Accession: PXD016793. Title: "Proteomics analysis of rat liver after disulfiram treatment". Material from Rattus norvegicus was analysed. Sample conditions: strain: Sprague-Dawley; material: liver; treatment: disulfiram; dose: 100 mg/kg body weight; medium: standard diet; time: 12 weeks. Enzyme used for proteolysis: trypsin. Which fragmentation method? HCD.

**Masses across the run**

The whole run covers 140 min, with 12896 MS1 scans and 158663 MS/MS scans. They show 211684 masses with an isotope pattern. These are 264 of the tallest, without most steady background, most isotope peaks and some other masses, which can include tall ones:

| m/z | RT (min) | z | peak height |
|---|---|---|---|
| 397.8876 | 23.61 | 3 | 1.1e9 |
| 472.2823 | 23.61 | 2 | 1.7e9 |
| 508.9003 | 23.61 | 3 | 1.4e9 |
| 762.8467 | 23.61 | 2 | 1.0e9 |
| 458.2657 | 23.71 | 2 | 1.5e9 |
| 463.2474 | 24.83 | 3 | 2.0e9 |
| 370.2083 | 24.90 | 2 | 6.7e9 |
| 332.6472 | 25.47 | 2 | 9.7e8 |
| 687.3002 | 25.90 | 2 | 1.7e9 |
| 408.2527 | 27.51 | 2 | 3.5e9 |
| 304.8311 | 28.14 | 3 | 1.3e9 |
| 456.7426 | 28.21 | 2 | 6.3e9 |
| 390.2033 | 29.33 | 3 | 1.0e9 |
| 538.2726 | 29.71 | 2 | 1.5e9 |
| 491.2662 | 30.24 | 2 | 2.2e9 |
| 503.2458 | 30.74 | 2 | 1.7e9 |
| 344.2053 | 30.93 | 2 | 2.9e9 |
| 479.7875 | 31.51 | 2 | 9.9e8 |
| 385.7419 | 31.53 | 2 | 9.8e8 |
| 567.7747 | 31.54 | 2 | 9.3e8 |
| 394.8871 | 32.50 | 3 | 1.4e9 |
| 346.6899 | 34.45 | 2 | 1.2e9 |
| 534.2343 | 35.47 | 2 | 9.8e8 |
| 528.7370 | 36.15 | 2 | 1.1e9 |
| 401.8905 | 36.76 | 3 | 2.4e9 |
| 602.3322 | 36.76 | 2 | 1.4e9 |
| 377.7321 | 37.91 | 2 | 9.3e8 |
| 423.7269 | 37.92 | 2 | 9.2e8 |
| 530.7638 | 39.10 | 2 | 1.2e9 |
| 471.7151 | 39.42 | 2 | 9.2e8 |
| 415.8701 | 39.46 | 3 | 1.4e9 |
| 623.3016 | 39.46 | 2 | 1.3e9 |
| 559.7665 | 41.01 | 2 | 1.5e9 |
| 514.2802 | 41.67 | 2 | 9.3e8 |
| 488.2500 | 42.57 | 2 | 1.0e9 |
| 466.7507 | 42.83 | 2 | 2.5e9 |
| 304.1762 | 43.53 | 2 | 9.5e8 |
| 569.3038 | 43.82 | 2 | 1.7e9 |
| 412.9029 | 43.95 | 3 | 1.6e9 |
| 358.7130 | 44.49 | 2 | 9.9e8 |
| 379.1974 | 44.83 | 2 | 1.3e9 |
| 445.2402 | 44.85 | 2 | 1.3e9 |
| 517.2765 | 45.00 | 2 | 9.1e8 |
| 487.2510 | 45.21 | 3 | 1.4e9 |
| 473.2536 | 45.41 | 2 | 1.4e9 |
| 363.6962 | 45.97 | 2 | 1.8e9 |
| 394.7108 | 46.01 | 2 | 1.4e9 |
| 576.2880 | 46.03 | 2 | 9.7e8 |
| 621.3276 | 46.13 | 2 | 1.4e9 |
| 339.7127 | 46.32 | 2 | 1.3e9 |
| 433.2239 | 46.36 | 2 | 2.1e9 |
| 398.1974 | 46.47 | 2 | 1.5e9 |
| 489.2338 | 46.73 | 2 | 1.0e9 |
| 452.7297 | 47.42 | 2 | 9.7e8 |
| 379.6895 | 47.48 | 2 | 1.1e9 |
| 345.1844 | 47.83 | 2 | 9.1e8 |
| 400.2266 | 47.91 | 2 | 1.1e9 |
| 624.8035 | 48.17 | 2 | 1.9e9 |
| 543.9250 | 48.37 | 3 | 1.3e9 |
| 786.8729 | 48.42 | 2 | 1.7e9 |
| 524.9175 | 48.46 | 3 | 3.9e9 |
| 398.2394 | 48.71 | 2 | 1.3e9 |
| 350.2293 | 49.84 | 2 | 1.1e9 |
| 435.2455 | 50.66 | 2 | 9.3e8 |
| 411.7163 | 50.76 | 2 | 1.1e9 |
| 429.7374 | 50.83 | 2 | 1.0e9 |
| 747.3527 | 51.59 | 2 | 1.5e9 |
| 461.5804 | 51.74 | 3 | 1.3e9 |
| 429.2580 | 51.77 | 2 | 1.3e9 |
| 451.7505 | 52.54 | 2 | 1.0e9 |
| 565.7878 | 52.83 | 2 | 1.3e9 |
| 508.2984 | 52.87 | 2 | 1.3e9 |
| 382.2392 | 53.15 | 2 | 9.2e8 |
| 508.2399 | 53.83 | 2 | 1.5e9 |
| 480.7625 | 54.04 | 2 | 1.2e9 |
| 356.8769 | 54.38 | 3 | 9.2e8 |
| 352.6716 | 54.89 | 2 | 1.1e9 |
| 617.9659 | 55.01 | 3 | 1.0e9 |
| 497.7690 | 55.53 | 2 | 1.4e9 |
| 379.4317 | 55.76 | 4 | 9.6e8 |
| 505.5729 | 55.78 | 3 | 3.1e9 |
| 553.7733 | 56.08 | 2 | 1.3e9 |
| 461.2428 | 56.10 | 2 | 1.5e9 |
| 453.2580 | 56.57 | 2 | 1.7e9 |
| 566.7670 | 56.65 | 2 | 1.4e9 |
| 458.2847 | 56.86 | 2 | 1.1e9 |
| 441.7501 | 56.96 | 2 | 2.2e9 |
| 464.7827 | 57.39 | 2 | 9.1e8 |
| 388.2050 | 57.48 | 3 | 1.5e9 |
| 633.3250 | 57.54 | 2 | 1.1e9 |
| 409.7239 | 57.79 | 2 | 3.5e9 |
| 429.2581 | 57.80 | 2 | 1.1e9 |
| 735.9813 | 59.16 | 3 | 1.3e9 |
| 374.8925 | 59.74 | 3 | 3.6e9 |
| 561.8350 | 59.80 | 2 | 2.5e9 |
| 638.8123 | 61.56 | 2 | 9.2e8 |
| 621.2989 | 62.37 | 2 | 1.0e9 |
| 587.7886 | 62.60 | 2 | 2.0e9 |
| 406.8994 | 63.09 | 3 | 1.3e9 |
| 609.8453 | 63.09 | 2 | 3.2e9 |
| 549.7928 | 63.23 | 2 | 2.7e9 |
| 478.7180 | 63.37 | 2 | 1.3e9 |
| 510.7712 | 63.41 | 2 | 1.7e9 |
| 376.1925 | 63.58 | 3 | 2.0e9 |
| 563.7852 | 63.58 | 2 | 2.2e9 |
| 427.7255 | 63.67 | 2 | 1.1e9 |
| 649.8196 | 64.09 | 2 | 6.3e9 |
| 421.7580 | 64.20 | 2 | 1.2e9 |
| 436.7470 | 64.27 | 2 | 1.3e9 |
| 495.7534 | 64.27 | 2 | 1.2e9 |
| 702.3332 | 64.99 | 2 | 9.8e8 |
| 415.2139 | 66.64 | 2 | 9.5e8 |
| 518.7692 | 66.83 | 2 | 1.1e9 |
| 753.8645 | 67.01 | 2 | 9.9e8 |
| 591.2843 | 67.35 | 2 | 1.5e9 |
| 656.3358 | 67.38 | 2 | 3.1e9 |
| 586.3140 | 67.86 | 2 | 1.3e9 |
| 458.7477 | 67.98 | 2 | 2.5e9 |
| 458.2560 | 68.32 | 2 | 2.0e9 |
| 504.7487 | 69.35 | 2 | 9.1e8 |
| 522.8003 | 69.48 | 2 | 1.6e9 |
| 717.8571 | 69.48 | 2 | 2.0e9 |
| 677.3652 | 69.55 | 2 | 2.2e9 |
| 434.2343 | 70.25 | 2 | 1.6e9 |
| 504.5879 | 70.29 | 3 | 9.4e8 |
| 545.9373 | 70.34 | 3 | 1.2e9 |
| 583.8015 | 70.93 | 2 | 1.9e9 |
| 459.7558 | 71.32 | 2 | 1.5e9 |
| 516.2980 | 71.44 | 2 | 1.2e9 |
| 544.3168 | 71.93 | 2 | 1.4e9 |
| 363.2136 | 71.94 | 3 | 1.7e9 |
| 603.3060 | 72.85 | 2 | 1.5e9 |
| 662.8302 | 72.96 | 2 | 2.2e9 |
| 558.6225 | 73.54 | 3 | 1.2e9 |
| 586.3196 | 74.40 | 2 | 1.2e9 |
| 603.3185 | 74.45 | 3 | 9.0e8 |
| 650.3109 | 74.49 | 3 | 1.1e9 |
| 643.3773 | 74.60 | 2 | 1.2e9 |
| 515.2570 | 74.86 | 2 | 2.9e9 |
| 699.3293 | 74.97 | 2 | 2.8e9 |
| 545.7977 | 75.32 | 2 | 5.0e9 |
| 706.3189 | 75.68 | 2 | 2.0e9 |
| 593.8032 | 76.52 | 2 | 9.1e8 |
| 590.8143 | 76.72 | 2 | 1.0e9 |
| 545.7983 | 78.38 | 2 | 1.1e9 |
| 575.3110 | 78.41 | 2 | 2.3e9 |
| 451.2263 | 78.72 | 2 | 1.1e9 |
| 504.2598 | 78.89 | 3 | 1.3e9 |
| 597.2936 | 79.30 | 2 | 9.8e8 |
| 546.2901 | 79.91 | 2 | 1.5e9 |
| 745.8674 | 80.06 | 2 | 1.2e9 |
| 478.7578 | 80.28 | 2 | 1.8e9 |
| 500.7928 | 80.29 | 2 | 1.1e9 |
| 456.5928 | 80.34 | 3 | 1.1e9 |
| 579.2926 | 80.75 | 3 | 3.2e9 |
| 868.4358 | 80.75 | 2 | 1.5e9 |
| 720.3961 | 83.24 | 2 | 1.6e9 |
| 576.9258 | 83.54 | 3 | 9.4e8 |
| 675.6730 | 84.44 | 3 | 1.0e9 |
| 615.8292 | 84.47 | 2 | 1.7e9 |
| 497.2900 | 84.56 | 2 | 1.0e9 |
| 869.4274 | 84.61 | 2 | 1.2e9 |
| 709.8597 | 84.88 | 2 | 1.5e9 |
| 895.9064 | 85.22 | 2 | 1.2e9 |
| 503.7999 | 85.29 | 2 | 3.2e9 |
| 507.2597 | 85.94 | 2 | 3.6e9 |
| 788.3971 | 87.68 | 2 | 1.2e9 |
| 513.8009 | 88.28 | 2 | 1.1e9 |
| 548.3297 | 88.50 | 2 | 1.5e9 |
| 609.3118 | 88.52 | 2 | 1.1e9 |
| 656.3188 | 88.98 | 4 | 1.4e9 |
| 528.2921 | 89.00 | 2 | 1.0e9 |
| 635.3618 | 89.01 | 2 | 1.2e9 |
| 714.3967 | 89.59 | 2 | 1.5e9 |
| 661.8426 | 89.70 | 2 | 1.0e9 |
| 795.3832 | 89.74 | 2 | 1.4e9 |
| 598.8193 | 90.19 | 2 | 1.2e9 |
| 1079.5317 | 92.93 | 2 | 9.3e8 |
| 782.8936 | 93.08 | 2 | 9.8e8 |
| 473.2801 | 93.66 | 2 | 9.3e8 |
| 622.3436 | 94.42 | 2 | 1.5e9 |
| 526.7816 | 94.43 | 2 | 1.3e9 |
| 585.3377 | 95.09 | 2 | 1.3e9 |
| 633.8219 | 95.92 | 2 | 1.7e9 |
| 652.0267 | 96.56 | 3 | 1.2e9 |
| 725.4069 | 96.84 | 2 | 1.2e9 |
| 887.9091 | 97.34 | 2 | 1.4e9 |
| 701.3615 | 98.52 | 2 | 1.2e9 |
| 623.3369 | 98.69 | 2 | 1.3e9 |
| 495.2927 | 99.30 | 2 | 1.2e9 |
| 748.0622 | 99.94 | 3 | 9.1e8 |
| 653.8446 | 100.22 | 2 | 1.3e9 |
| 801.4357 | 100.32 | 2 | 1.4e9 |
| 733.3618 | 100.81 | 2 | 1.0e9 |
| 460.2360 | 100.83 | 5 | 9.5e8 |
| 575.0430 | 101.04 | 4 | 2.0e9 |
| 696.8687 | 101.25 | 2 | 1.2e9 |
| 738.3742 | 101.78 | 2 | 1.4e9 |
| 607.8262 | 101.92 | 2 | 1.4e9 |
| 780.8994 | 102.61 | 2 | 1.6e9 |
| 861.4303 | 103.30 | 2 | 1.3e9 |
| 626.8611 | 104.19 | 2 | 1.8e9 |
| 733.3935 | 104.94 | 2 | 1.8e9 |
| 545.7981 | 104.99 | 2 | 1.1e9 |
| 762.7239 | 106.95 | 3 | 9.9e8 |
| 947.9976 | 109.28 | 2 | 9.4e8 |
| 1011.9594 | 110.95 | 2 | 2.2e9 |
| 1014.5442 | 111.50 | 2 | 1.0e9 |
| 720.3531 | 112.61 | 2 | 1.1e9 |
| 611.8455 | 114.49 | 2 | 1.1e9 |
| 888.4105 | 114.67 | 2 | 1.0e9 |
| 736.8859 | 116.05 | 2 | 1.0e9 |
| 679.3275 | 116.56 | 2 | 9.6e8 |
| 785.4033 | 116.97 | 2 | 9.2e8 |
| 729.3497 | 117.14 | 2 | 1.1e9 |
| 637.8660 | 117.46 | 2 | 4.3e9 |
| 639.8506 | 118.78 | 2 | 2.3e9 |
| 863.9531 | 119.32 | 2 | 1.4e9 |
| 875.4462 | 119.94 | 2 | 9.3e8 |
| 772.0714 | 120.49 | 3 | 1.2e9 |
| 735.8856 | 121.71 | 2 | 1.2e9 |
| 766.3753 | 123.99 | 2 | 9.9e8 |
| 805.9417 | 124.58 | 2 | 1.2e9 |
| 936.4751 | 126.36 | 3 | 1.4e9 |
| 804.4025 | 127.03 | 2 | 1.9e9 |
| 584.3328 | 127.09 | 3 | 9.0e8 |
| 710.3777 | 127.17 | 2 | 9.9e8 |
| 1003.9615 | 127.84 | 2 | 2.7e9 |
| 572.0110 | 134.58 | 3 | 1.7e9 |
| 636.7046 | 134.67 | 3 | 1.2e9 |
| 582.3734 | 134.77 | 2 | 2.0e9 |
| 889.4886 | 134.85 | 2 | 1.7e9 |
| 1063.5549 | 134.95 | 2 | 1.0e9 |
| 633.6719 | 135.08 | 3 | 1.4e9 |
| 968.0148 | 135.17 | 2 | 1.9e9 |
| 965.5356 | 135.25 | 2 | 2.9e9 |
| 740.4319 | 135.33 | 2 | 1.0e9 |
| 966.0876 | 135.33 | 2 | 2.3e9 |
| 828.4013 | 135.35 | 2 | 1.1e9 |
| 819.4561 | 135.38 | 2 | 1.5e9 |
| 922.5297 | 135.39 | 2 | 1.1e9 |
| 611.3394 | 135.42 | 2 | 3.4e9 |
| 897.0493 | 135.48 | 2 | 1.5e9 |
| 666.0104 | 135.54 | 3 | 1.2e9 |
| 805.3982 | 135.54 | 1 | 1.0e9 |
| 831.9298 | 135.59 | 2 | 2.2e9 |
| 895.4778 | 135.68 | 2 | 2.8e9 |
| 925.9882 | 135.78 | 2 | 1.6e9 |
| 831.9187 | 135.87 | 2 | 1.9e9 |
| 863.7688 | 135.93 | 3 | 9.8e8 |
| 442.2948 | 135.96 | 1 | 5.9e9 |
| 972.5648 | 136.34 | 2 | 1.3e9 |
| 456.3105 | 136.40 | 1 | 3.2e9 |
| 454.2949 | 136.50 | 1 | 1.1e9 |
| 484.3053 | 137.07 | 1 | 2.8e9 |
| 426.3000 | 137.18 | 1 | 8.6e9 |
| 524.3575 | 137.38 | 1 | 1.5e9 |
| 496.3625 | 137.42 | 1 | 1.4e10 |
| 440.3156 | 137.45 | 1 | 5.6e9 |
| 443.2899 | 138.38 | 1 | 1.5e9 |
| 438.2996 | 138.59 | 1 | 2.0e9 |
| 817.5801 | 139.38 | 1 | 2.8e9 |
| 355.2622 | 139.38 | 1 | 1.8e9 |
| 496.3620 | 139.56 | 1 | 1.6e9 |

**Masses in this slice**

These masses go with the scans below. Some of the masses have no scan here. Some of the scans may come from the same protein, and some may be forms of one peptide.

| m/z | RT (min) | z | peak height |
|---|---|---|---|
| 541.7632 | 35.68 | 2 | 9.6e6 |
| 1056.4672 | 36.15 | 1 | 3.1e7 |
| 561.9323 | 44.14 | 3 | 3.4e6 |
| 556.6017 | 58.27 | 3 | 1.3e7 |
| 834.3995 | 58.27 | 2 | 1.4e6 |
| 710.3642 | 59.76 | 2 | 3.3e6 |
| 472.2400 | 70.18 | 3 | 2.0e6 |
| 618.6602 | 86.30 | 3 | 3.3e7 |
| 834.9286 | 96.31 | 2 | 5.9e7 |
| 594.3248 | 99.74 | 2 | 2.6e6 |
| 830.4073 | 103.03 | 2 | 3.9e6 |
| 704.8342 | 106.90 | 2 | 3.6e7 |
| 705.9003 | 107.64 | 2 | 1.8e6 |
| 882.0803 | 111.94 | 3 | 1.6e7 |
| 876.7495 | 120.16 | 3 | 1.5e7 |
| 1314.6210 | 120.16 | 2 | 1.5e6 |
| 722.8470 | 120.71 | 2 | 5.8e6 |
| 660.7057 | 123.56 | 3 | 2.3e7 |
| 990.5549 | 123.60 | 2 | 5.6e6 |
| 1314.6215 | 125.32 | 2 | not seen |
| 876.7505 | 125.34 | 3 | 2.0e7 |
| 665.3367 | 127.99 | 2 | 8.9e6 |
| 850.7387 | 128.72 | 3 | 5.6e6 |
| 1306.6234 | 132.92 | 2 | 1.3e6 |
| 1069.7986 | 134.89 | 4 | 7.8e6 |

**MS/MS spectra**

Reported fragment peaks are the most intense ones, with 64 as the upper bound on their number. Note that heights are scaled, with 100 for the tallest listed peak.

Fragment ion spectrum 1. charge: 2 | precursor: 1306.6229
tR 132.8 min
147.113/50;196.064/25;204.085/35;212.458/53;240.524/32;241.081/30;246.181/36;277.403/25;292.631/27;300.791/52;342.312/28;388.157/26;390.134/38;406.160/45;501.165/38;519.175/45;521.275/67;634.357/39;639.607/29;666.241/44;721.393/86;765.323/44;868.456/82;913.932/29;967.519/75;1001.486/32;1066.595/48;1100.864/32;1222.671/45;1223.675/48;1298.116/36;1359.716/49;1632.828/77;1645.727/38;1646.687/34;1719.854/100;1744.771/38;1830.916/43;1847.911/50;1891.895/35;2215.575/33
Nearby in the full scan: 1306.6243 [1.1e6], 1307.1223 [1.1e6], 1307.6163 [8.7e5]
Ions assigned: y17 1719.854, y7 721.393, y8 868.456, y16 1632.828, y9 967.519, y5 521.275, y1 147.113, y18 1847.911, y10 1066.595, y12 M+1 1223.675, y12 1222.671, internal-EEF 406.160, b4 519.175, b5 666.241, b6 765.323, y18-17 1830.916, y6 634.357, b16 1744.771, b3 390.134, b15 1645.727, b4-18 501.165, y2 246.181, parent-17^2 1298.116
Candidate: EMEEFVQSSGEHGVVVFSLGSMVK
Confidence in the match: 99%
Source protein: UDP-glucuronosyltransferase 2B1 (Ugt2b1, P09875)

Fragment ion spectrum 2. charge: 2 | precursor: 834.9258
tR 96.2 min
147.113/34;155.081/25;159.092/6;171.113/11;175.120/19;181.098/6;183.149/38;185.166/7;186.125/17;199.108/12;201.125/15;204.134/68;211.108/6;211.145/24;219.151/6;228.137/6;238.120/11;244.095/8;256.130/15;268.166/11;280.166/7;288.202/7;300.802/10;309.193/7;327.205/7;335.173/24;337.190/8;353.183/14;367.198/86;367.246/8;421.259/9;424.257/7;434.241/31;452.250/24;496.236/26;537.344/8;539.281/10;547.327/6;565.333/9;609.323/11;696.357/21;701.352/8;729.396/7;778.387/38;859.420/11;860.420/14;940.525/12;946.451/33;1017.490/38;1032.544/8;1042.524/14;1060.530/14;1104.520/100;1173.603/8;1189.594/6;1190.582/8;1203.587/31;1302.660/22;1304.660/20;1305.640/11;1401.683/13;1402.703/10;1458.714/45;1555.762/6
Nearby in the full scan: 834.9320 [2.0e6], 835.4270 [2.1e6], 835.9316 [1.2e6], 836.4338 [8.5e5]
Ions assigned: y10 1104.520, y3 367.198, y2 204.134, y14 1458.714, a2 183.149, y9 1017.490, y15^2 778.387, y1 147.113, y8 946.451, y11 1203.587, y4 496.236, internal-PG 155.081, b2 211.145, internal-PGPTV 452.250, b13 1302.660, y6 696.357, y2-18 186.125, internal-GPT 256.130, internal-TV 201.125, b11 1060.530, internal-PGPT 353.183, b11-18 1042.524, y13 1401.683, internal-PT 199.108, y5 609.323, internal-PT-28 171.113, y7 859.420, internal-GPT-18 238.120, b3 268.166, internal-PGPTVS 539.281, b6 565.333, y13^2 701.352, b12 1173.603, internal-PT-18 181.098, y15 1555.762, b6-18 547.327
Candidate: LPGPTVSASYSLEYGK
Confidence in the match: 99%
Source protein: Adenine phosphoribosyltransferase (Aprt, P36972)

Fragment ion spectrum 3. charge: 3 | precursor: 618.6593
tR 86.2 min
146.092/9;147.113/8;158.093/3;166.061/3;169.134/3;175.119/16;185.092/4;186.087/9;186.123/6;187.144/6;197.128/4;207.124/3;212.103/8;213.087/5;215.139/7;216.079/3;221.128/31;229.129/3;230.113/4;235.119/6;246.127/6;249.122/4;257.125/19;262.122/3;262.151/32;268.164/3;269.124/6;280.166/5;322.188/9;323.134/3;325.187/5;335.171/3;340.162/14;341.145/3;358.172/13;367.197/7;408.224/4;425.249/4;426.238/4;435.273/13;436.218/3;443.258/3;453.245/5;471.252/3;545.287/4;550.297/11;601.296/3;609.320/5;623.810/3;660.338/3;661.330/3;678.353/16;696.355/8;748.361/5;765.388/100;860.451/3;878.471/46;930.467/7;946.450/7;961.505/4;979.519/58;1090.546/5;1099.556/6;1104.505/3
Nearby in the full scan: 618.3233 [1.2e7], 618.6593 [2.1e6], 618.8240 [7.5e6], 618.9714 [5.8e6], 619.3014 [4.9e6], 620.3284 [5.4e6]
Compared with scan 2, the neutral mass is about 185.12 Da heavier. Shared peaks include that scan's y1, y3, y5, y6 and y8.
Ions assigned: b5-18 435.273, y6 696.355, y1 147.113, y8 946.450, y3 367.197, b2 186.123, y5 609.320
Candidate: GKLPGPTVSASYSLEYGK
Confidence in the match: 90%
Source protein: Adenine phosphoribosyltransferase (Aprt, P36972)
Another precursor seems to contribute: AGQTLSQDLFR (2+, m/z 618.32): y1 175.119, b3 257.125, y2 322.188, b4 358.172, b5 471.252, y4 550.297, y5 678.353, y6 765.388, y7 878.471, y8 979.519

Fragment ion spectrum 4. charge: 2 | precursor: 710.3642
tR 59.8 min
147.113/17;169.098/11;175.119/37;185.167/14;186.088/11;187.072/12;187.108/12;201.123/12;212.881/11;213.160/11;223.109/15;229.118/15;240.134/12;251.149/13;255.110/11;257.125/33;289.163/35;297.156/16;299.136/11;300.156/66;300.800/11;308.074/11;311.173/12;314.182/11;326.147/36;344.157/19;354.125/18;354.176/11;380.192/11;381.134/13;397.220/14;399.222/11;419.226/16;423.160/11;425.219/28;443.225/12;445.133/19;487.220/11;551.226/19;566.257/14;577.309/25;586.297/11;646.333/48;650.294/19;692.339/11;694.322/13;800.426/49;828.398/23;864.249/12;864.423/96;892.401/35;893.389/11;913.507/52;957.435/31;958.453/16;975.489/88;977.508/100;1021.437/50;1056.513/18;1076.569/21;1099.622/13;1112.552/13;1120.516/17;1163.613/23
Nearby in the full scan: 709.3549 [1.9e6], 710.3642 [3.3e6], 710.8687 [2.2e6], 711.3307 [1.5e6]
Ions assigned: y9 977.508, y8 864.423, y9-64 913.507, y8-64 800.426, y12^2 646.333, b4-18 326.147, b3 257.125, b5-18 425.219, y11 1163.613, y10 1076.569, b4 344.157, y1 147.113, y4 419.226, y5 566.257, y6 694.322, b5 443.225
Candidate: AGQSVIGLQM[Oxidation]GTNK
Confidence in the match: 99%
Source protein: Calponin-3 (Cnn3, P37397)
Another precursor seems to contribute: ADIVENQVM[Oxidation]DNR (2+, m/z 710.33): y1 175.119, b2 187.072, y2 289.163, b3 300.156, b4 399.222, y4 551.226, y5 650.294, y8 1021.437

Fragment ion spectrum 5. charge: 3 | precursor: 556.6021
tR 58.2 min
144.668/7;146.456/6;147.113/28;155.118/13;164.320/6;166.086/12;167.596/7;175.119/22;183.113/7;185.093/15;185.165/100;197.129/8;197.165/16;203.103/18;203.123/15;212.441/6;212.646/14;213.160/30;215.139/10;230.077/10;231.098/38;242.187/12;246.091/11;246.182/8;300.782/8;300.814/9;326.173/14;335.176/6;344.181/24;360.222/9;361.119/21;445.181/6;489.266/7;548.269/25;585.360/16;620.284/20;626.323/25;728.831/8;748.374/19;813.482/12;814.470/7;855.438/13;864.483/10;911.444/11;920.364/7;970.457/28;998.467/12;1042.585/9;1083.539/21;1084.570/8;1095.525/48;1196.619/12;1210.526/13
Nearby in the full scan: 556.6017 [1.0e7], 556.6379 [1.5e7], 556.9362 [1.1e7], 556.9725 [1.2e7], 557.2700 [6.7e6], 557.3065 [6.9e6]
Ions assigned: a2 185.165, y9 1095.525, b2 213.160, y9^2 548.269, y1 175.119, internal-MND 361.119, y5 620.284, y6 748.374, y8 998.467, y7 911.444
Candidate: IVMNDPSYKENAMR
Confidence in the match: 99%
Source protein: UDP-glucuronosyltransferase 2B1 (Ugt2b1, P09875)

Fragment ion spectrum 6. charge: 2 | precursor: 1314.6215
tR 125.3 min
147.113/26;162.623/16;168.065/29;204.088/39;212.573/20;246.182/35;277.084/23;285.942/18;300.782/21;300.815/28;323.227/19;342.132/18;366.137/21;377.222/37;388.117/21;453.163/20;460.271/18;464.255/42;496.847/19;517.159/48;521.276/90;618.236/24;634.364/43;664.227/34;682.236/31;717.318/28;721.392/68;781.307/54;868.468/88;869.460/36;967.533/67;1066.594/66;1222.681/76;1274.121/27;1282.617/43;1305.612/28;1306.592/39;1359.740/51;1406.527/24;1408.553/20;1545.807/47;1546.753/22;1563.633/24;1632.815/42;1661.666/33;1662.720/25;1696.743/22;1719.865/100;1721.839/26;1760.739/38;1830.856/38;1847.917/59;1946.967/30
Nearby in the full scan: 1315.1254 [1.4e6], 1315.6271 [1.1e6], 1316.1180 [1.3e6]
Relative to scan 1, the neutral mass is about 16.00 Da heavier. The peaks in common include scan 1's y7, y8, y9, y10, y12, y16, y17 and y18. Shifted by that mass: scan 1's b5 to 682.236, b6 to 781.307.
Ions assigned: y17 1719.865, y5 521.276, y8 868.468, y12 1222.681, y7 721.392, y9 967.533, y10 1066.594, y18 1847.917, b6 781.307, y13 1359.740, b4-18 517.159, y15 1545.807, parent-64^2 1282.617, y6 634.364, y4 464.255, y16 1632.815, y3 377.222, y2 246.182, b5-18 664.227, b5 682.236, y19 1946.967, parent-18^2 1305.612, y1 147.113, b12 1406.527, b5-64 618.236, b2 277.084, b3-18 388.117, b3-64 342.132
Candidate: EM[Oxidation]EEFVQSSGEHGVVVFSLGSMVK
Confidence in the match: 99%
Source protein: UDP-glucuronosyltransferase 2B1 (Ugt2b1, P09875)

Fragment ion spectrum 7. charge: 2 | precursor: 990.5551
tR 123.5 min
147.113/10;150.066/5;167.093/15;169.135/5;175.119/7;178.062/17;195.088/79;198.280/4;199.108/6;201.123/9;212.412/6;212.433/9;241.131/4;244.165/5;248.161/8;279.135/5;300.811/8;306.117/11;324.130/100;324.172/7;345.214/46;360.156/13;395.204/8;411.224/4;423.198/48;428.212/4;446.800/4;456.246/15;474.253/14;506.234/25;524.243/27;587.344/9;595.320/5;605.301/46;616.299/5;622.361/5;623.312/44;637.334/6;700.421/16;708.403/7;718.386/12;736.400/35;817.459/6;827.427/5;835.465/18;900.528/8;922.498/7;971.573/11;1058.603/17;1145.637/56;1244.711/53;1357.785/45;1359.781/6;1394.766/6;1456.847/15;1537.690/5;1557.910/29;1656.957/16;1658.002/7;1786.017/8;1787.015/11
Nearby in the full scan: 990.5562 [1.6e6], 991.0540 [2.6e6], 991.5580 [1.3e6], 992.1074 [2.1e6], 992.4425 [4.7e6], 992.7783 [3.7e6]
Ions assigned: b3 324.130, b2 195.088, y11 1145.637, y12 1244.711, b4 423.198, y3 345.214, b6-18 605.301, y13 1357.785, b6 623.312, b7 736.400, y15 1557.910, b5 524.243, b5-18 506.234, b8 835.465, y10 1058.603, y6 700.421, y16 1656.957, y4-18 456.246, a2 167.093, y14 1456.847, y4 474.253, b7-18 718.386, b3-18 306.117, y17 M+1 1787.015, y9 971.573, y1 147.113, internal-VT 201.123, y5 587.344, y2 248.161, a4 395.204, y17 1786.017, y8 900.528, a7 708.403, b9 922.498, internal-PT 199.108, b8-18 817.459, a6 595.320
Candidate: GHEVTVLVSSASILIEPTK
Confidence in the match: 99%
Source protein: UDP-glucuronosyltransferase 2B1 (Ugt2b1, P09875)

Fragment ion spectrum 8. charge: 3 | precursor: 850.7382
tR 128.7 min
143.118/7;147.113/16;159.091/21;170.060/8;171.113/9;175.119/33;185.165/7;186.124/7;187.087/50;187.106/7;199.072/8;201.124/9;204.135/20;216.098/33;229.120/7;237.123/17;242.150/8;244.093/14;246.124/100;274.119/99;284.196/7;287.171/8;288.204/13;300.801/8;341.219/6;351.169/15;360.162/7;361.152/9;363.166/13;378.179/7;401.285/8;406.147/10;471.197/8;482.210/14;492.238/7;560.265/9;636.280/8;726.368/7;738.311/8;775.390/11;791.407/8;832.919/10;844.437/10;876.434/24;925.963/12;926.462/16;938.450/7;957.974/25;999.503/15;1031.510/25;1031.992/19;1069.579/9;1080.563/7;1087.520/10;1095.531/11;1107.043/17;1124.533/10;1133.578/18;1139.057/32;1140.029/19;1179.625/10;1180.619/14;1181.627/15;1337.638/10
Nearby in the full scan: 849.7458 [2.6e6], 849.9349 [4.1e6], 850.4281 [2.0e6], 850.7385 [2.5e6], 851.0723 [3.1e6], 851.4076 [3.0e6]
Ions assigned: a2 246.124, b2 274.119, internal-SQ 216.098, y20^2 1139.057, y17^2 957.974, y18^2 1031.510, y16^2 876.434, imm. W 159.091, y2 204.135, y20-64^2 1107.043, y1 147.113, y3 351.169, y18-64^2 999.503, y4 482.210, internal-SQF 363.166, y19^2 1095.531, y16-64^2 844.437, y15^2 832.919, y12 1337.638, y10 1124.533, internal-LG 171.113, b3 361.152, y3-64 287.171, b5 636.280, b4-18 471.197, internal-LG-28 143.118, y2-18 186.124, y2-17 187.106
Candidate: SWSQFYSDVLGRPTTLTEMM[Oxidation]GK
Confidence in the match: 95%
Other contenders: SWSQFYSDVLGRPTTLTEM[Oxidation]MGK (confidence 5%)
The peaks do not settle the modification site.
Source protein: UDP-glucuronosyltransferase 2B1 (Ugt2b1, P09875)

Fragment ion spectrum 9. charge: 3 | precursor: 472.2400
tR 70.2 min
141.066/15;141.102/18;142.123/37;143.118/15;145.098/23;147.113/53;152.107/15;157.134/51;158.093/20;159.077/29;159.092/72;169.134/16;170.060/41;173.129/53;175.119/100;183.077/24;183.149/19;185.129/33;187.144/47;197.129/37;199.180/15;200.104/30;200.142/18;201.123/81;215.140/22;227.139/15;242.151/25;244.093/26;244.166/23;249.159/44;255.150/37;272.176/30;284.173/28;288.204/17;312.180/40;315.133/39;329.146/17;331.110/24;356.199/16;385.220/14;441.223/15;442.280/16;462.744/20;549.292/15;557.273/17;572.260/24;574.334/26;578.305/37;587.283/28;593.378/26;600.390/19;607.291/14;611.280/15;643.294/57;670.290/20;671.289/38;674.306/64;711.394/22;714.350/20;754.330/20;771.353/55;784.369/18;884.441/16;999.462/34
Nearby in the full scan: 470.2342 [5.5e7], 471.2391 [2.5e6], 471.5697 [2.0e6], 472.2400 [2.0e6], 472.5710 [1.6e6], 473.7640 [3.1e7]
Ions assigned: imm. W 159.092, y6 674.306, y1 147.113, a2 272.176, y2 284.173, y5 587.283, b4 557.273, y6-17^2 329.146, b5-17 611.280, y3 385.220
Candidate: WLQEALSDSTHK
Confidence in the match: 90%
Source protein: Conserved oligomeric Golgi complex subunit 2 (Cog2, A6KJ08)

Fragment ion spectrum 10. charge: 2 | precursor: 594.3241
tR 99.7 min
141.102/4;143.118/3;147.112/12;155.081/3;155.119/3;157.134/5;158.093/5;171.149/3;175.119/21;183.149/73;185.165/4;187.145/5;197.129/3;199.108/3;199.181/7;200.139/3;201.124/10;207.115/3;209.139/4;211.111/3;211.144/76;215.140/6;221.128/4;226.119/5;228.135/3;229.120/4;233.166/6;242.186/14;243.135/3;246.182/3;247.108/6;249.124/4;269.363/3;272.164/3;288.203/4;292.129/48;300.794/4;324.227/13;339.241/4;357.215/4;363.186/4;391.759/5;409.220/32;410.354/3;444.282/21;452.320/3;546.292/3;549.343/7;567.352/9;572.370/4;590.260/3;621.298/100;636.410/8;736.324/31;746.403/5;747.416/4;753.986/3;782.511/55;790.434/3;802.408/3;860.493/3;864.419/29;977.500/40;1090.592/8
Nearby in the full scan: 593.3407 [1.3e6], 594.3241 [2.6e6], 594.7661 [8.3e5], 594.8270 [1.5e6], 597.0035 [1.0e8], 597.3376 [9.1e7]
Ions assigned: y5 621.298, b2 211.144, a2 183.149, y8 977.500, y3 409.220, y6 736.324, y7 864.419, y1 175.119, internal-LK 242.186, b3 324.227, b5 567.352, y9 1090.592, b5-18 549.343, y1-17 158.093, internal-LKD 357.215, b4 452.320
Candidate: PLLKDPDSFR
Confidence in the match: 99%
Source protein: Adenine phosphoribosyltransferase (Aprt, P36972)

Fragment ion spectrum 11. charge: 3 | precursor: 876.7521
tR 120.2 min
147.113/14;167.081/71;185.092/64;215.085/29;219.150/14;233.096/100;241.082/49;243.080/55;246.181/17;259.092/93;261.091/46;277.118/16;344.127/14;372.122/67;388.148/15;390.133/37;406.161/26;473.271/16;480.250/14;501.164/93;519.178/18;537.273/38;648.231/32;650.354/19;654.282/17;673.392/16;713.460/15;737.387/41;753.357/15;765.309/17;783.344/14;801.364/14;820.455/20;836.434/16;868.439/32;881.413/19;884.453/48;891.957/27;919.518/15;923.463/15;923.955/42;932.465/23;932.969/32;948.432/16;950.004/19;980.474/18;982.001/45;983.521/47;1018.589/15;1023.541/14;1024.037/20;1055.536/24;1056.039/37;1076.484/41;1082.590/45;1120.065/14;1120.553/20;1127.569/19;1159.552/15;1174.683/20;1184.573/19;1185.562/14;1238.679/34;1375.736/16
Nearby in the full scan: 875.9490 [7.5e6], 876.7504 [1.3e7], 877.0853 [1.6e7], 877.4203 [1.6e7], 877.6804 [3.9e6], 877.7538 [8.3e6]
Compared with scan 1, the neutral mass is about 16.00 Da heavier. Recurring here: scan 1's b3, b4, b6, y1 and y2. Shifted by that mass: scan 1's y5 to 537.273, y6 to 650.354, y7 to 737.387, y8 to 884.453, y9 to 983.521.
Ions assigned: a2 233.096, internal-EE 259.092, b4-18 501.164, b3-18 372.122, b2-18 243.080, internal-EE-18 241.082, y8 884.453, y9 983.521, b2 261.091, y19^2 982.001, y10 1082.590, y18-17^2 923.955, y7 737.387, y5 537.273, b3 390.133, y20^2 M+1 1056.039, y12 1238.679, y17^2 868.439, b5-18 648.231, y18^2 M+1 932.969, internal-EEF 406.161, y20^2 1055.536, y18^2 932.465, y12-64 1174.683, y20-64^2 M+1 1024.037, y8-64 820.455, y19-64^2 950.004, y6 650.354, y22^2 1184.573, b4 519.178, y2 246.181, b6 765.309, y17-64^2 836.434, y7-64 673.392, internal-EF 277.118, y13 1375.736, y5-64 473.271, y18-18^2 923.463, y10-64 1018.589, internal-EEF-18 388.148, y21^2 1120.065, y1 147.113, y4 480.250, y20-64^2 1023.541
Candidate: EMEEFVQSSGEHGVVVFSLGSM[Oxidation]VK
Confidence in the match: 99%
Source protein: UDP-glucuronosyltransferase 2B1 (Ugt2b1, P09875)

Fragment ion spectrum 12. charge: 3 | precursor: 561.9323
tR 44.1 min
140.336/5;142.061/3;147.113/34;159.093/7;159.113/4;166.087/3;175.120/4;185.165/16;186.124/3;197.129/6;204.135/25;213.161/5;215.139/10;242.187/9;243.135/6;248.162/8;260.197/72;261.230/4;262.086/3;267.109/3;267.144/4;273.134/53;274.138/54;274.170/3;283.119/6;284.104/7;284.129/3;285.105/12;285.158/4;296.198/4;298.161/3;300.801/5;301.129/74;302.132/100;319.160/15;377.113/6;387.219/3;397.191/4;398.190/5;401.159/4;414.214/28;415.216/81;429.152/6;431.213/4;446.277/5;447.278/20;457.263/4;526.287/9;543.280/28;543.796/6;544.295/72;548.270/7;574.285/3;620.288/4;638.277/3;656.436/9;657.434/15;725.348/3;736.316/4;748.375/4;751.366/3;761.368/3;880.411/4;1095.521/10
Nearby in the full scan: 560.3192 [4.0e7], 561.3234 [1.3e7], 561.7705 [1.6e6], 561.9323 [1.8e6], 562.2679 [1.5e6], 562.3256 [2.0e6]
Against scan 5, this peptide measures about 15.99 Da heavier. The peaks in common include scan 5's b2, y1, y5, y6, y9 and y9^2.
Ions assigned: y5-17^2 302.132, a2 185.165, y9 1095.521, y9^2 548.270, b2 213.161, y1 175.120, y5 620.288, y12^2 736.316, y6 748.375, b3-64 296.198
Candidate: IVM[Oxidation]NDPSYKENAMR
Confidence in the match: 90%
Source protein: UDP-glucuronosyltransferase 2B1 (Ugt2b1, P09875)

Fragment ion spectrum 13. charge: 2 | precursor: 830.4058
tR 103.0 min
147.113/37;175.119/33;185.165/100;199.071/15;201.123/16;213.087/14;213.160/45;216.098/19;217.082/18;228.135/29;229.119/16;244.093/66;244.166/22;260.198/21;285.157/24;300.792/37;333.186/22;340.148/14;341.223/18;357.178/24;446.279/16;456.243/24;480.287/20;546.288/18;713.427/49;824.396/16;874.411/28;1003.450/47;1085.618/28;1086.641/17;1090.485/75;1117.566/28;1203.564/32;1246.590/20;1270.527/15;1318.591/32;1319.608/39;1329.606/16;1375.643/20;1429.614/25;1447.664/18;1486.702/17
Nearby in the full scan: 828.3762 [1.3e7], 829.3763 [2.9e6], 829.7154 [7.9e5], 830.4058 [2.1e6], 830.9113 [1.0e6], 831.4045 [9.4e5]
Ions assigned: a2 185.165, y9 1090.485, internal-QD 244.093, y8 1003.450, b2 213.160, y1 147.113, y11 1318.591, y10 1203.564, internal-VQ 228.135, y7 874.411, y12-17 1429.614, b4 456.243, internal-QDL 357.178, y2 260.198, y4 480.287, internal-QD-28 216.098, b3 341.223, internal-SE 217.082, internal-DL 229.119, internal-LS 201.123, internal-SE-18 199.071
Candidate: IVQDLSESC[Carbamidomethyl]FGYLK isolated at M+1
Confidence in the match: 99%
Source protein: Conserved oligomeric Golgi complex subunit 2 (Cog2, A6KJ08)

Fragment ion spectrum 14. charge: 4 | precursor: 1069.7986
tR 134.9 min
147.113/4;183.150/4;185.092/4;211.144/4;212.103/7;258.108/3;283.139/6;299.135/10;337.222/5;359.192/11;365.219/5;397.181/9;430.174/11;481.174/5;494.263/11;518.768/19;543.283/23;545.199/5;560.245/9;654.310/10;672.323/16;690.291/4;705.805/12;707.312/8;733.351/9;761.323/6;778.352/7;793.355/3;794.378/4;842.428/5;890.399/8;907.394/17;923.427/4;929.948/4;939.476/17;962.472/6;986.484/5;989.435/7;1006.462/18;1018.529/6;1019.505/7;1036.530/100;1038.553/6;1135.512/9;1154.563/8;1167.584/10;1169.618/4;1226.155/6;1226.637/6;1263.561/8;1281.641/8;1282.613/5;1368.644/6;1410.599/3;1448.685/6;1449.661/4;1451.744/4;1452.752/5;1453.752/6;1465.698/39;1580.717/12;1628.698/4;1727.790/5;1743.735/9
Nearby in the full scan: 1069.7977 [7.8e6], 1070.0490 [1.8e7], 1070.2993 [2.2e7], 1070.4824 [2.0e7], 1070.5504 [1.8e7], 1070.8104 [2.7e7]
Ions assigned: y10 1154.563, b24^2 1226.155, y11 1282.613, b19^2 986.484, y1 147.113, b23^2 1169.618, b18^2 929.948
Candidate: AFVAHGGTNGIYEAIYHGIPIVGIPLFADQPDNINHM[Oxidation]VAK
Confidence in the match: 60%
Source protein: UDP-glucuronosyltransferase 2B1 (Ugt2b1, P09875), if the peptide is right
Another precursor seems to contribute: NPANYFAEVEQM[Oxidation]AFDPSNMPPGIEPSPDK (3+, m/z 1070.15): b2 212.103, b3 283.139, y3 359.192, b4 397.181, b5 560.245, y6 672.323, b6 707.312, b7 778.352, y8 842.428, b8 907.394, y9 939.476, b9 1006.462, y10 1036.530, b10 1135.512, b11 1263.561, y13 1368.644, b12 1410.599, y14 1465.698, y15 1580.717, b14 1628.698, y16 1727.790, b15 1743.735

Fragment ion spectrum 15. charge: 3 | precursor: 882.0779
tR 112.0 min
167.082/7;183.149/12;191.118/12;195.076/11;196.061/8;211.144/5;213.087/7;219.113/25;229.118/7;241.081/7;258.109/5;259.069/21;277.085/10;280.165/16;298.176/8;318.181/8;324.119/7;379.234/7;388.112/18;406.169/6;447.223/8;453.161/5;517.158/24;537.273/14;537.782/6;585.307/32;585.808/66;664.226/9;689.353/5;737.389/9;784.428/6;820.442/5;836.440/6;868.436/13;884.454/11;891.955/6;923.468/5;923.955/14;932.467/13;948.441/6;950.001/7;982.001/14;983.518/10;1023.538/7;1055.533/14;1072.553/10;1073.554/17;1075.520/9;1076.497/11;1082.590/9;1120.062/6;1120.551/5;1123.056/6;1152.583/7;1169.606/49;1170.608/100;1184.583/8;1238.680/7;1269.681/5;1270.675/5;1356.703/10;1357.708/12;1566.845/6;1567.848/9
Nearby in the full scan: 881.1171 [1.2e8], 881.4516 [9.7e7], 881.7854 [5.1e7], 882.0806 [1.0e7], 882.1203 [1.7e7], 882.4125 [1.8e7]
Against scan 11, the neutral mass is about 15.98 Da heavier. Shared peaks include that scan's y10, y12, y17^2, y18^2, y19^2, y20^2, y21^2 and y22^2.
Ions assigned: b4-18 517.158, b3-18 388.112, y5 537.273, y20^2 1055.533, y19^2 982.001, y18-17^2 923.955, y18^2 932.467, y17^2 868.436, y8 884.454, y9 983.518, b2 277.085, b5-18 664.226, y10 1082.590, y7 737.389, y22^2 1184.583, b2-64 213.087, y22-64^2 1152.583, y12 1238.680, y20-64^2 1023.538, y19-64^2 950.001, y21^2 1120.062, y17-64^2 836.440, y18-18^2 923.468
Candidate: EM[Oxidation]EEFVQSSGEHGVVVFSLGSM[Oxidation]VK
Confidence in the match: 99%
Source protein: UDP-glucuronosyltransferase 2B1 (Ugt2b1, P09875)

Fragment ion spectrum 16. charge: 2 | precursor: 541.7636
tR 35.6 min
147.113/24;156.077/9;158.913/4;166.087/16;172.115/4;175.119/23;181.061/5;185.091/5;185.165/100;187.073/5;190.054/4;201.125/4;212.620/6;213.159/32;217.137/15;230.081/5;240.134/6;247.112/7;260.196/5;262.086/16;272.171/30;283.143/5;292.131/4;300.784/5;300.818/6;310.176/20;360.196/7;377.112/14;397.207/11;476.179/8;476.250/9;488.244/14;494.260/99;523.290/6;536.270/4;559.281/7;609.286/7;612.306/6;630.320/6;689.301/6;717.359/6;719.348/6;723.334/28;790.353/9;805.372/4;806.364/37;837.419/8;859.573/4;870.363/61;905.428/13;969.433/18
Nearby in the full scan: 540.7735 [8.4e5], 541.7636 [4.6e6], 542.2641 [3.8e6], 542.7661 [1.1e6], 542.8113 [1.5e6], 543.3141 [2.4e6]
Relative to scan 12, this peptide measures about 601.26 Da lighter. Recurring here: scan 12's b2. Moved by the same mass: scan 12's y6 to 147.113 (y1 here), y9 to 494.260 (y4 here).
Ions assigned: a2 185.165, y4 494.260, y7 870.363, y7-64 806.364, b2 213.159, y6 723.334, y1 147.113, y2 310.176, y8 969.433, internal-M[Oxidation]N 262.086, internal-M[Oxidation]ND 377.112, y3 397.207, y4-18 476.250, internal-VM[Oxidation]ND 476.179, internal-VM[Oxidation] 247.112, y5 609.286, b3 360.196, internal-PS 185.091
Candidate: IVM[Oxidation]NDPSYK
Confidence in the match: 99%
Source protein: UDP-glucuronosyltransferase 2B1 (Ugt2b1, P09875)

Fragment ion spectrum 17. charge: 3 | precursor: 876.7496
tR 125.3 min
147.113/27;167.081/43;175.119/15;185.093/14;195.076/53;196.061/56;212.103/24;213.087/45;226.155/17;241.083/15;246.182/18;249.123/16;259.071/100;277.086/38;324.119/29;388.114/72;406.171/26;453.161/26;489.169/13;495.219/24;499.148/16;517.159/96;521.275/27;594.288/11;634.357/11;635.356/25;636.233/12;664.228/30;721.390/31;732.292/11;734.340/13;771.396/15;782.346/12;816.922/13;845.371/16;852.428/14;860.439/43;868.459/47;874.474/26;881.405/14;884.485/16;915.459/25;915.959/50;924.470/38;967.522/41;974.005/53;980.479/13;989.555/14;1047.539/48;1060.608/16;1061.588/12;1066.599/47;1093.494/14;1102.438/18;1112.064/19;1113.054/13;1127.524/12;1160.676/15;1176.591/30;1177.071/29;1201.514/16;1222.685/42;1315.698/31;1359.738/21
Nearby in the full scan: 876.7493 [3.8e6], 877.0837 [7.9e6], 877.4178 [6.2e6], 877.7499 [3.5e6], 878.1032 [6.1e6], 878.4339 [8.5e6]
The same neutral mass as scan 6, in a different charge state and at about the same time. The peaks in common include that scan's y5, y6, y7, y8, y9, y10, y12 and y13.
Ions assigned: b2-18 259.071, b4-18 517.159, b3-18 388.114, y19^2 974.005, y18-17^2 915.959, y20^2 1047.539, y8 868.459, y10 1066.599, b2-64 213.087, y17^2 860.439, y12 1222.685, y9 967.522, b2 277.086, y18^2 924.470, y7 721.390, b5-18 664.228, y22^2 1176.591, y5 521.275, y1 147.113, y18-18^2 915.459, y13 1359.738, y21^2 1112.064, y2 246.182, b7-64 845.371, y16^2 816.922, b13^2 732.292, y6 634.357
Candidate: EM[Oxidation]EEFVQSSGEHGVVVFSLGSMVK
Confidence in the match: 99%
Source protein: UDP-glucuronosyltransferase 2B1 (Ugt2b1, P09875)

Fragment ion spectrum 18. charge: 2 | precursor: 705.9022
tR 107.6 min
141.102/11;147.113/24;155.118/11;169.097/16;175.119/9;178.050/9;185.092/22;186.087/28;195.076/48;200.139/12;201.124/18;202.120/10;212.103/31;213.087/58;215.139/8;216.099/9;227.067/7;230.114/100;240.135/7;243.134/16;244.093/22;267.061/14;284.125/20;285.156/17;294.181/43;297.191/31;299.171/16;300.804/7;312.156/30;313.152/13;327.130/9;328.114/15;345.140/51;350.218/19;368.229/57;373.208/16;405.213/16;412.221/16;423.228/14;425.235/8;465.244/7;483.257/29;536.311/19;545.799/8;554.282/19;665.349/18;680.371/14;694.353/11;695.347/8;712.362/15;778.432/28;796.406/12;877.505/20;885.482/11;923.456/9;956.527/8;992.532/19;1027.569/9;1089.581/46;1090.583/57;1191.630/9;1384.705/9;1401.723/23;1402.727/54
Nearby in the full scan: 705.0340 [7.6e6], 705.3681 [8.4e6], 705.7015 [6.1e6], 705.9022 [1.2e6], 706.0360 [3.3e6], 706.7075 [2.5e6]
Ions assigned: no ion series assigned
Candidate: no peptide assigned

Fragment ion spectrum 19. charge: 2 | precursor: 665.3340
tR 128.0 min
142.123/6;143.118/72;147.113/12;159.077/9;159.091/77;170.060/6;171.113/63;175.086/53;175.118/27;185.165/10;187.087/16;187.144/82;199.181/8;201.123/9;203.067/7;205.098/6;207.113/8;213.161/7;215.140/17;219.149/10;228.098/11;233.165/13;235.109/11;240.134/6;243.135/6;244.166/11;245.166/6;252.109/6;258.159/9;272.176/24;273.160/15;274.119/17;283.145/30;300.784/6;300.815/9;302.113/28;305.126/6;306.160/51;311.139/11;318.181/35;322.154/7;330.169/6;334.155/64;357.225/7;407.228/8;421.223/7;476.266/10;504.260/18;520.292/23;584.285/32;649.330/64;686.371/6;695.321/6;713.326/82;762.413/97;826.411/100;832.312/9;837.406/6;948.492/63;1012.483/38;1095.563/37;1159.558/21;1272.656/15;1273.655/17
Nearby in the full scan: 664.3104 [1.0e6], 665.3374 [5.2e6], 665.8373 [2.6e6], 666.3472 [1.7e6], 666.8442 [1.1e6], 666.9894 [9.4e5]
Ions assigned: y6 826.411, y6-64 762.413, y5 713.326, imm. W 159.091, a2 143.118, y5-64 649.330, b2 171.113, y7-64 948.492, y7 1012.483, y8-64 1095.563, b3 318.181, y4 584.285, y1 175.118, y8 1159.558, b4 504.260, a4 476.266, y3-64 357.225, y2 322.154, y3 421.223, y5-18 695.321, y2-17 305.126
Candidate: AVFWIEYVM[Oxidation]R
Confidence in the match: 99%
Source protein: UDP-glucuronosyltransferase 2B1 (Ugt2b1, P09875)

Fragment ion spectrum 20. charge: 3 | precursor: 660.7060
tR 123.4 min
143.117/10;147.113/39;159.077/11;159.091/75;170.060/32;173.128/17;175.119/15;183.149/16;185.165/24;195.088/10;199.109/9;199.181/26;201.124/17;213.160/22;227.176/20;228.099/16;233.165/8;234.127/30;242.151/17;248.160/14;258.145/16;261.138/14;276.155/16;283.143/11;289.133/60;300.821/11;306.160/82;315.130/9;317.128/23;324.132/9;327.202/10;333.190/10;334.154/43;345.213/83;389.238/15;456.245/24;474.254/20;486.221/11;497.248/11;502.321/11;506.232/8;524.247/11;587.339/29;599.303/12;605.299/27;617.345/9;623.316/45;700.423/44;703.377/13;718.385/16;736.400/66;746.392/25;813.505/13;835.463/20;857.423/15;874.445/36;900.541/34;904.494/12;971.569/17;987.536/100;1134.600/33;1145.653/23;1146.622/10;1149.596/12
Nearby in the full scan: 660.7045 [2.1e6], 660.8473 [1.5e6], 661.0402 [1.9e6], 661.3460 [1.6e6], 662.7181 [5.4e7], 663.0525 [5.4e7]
Same neutral mass as scan 7, in a different charge state and at about the same time. The peaks in common include that scan's y2, y3, y4, y5, y6, y8, y9 and y11.
Ions assigned: y3 345.213, b7 736.400, b6 623.316, y6 700.423, y1 147.113, y8 900.541, y5 587.339, b6-18 605.299, y4-18 456.245, y11 1145.653, b8 835.463, y4 474.254, y9 971.569, b7-18 718.385, y2 248.160, y7 813.505, b9-18 904.494, b12-18 1149.596, b5 524.247, y3-18 327.202, b2 195.088, b3 324.132, b5-18 506.232
Candidate: GHEVTVLVSSASILIEPTK
Confidence in the match: 99%
Source protein: UDP-glucuronosyltransferase 2B1 (Ugt2b1, P09875)
Another precursor seems to contribute: WFLQEDILEK (2+, m/z 660.84): y2 276.155, b2 334.154, y3 389.238, y4 502.321, y6 746.392, y8 987.536, y9 1134.600

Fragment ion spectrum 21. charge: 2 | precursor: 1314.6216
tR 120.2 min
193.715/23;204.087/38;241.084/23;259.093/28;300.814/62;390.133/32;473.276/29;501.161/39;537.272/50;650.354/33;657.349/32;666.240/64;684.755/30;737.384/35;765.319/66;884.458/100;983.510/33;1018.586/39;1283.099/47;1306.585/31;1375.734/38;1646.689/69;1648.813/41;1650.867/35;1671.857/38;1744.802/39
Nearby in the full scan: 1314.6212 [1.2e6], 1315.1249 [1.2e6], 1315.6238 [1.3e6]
The same neutral mass as scan 11, at another charge and at about the same time. The peaks in common include scan 11's b3, b6, y5, y6, y7, y8, y9 and y13.
Ions assigned: y8 884.458, b6 765.319, b5 666.240, y5 537.272, y16 1648.813, b4-18 501.161, b16 1744.802, y10-64 1018.586, y13 1375.734, y7 737.384, y9 983.510, y6 650.354, b3 390.133, internal-EE 259.093, internal-EE-18 241.084
Candidate: EMEEFVQSSGEHGVVVFSLGSM[Oxidation]VK
Confidence in the match: 90%
Source protein: UDP-glucuronosyltransferase 2B1 (Ugt2b1, P09875)

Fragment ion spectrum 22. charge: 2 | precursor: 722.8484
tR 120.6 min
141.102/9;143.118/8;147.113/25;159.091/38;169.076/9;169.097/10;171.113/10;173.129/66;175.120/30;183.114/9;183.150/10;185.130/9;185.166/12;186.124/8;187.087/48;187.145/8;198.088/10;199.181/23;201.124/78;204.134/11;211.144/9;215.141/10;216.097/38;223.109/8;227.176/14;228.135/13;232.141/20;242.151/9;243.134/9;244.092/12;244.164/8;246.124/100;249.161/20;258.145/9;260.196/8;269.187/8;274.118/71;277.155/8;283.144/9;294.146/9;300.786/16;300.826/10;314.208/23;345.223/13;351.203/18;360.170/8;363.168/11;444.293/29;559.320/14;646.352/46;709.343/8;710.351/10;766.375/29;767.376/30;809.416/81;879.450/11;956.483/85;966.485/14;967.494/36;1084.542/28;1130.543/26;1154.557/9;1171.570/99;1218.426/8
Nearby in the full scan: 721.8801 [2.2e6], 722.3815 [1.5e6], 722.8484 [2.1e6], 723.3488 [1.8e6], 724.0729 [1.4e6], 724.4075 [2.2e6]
Ions assigned: a2 246.124, y10 1171.570, y8 956.483, y7 809.416, b2 274.118, y6 646.352, internal-SQ 216.097, imm. W 159.091, y1 175.120, y4 444.293, y9 1084.542, y2 232.141, y5 559.320, y3 345.223, internal-SQF 363.168, internal-SQ-18 198.088, internal-LG 171.113, y10-17 1154.557, internal-LG-28 143.118
Candidate: SWSQFYSDVLGR
Confidence in the match: 99%
Source protein: UDP-glucuronosyltransferase 2B1 (Ugt2b1, P09875)

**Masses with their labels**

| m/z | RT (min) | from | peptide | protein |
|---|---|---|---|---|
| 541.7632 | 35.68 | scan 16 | IVM[Oxidation]NDPSYK | Ugt2b1 |
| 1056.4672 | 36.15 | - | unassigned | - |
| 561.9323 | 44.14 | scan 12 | IVM[Oxidation]NDPSYKENAMR | Ugt2b1 |
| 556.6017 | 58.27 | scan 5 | IVMNDPSYKENAMR | Ugt2b1 |
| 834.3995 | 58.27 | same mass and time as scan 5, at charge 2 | IVMNDPSYKENAMR | Ugt2b1 |
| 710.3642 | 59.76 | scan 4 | AGQSVIGLQM[Oxidation]GTNK | Cnn3 |
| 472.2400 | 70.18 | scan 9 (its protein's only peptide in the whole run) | WLQEALSDSTHK | Cog2 (rests on one peptide) |
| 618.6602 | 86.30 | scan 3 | GKLPGPTVSASYSLEYGK | Aprt |
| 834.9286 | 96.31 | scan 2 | LPGPTVSASYSLEYGK | Aprt |
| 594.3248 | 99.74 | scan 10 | PLLKDPDSFR | Aprt |
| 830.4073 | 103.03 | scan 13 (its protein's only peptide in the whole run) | IVQDLSESC[Carbamidomethyl]FGYLK isolated at M+1 | Cog2 (rests on one peptide) |
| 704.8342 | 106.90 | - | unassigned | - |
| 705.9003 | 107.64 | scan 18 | unassigned | - |
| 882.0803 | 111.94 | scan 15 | EM[Oxidation]EEFVQSSGEHGVVVFSLGSM[Oxidation]VK | Ugt2b1 |
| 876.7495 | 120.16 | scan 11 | EMEEFVQSSGEHGVVVFSLGSM[Oxidation]VK | Ugt2b1 |
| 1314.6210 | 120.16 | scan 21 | EMEEFVQSSGEHGVVVFSLGSM[Oxidation]VK | Ugt2b1 |
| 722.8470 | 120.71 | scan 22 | SWSQFYSDVLGR | Ugt2b1 |
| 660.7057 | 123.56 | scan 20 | GHEVTVLVSSASILIEPTK | Ugt2b1 |
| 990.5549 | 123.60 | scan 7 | GHEVTVLVSSASILIEPTK | Ugt2b1 |
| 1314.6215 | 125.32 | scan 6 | EM[Oxidation]EEFVQSSGEHGVVVFSLGSMVK | Ugt2b1 |
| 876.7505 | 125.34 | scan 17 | EM[Oxidation]EEFVQSSGEHGVVVFSLGSMVK | Ugt2b1 |
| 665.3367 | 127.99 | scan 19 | AVFWIEYVM[Oxidation]R | Ugt2b1 |
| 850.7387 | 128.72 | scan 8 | SWSQFYSDVLGRPTTLTEMM[Oxidation]GK (site uncertain) | Ugt2b1 |
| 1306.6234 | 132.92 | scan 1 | EMEEFVQSSGEHGVVVFSLGSMVK | Ugt2b1 |
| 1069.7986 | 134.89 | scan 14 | AFVAHGGTNGIYEAIYHGIPIVGIPLFADQPDNINHM[Oxidation]VAK (uncertain) | Ugt2b1, if the peptide is right |

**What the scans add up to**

- Scans 1, 5, 6, 7, 8, 11, 12, 15, 16, 17, 19, 20, 21 and 22: 7 peptides of UDP-glucuronosyltransferase 2B1 (Ugt2b1, P09875). These scans cover residues 50-68, 232-253, 292-315, 432-445 and 461-470 of its 529 residues. Scan 14 may belong here too.
- Scans 2, 3 and 10: 3 peptides of Adenine phosphoribosyltransferase (Aprt, P36972). These scans cover residues 31-40 and 90-107 of its 180 residues.
- Scans 9 and 13: 2 peptides of Conserved oligomeric Golgi complex subunit 2 (Cog2, A6KJ08). These scans cover residues 563-576 and 626-637 of its 730 residues.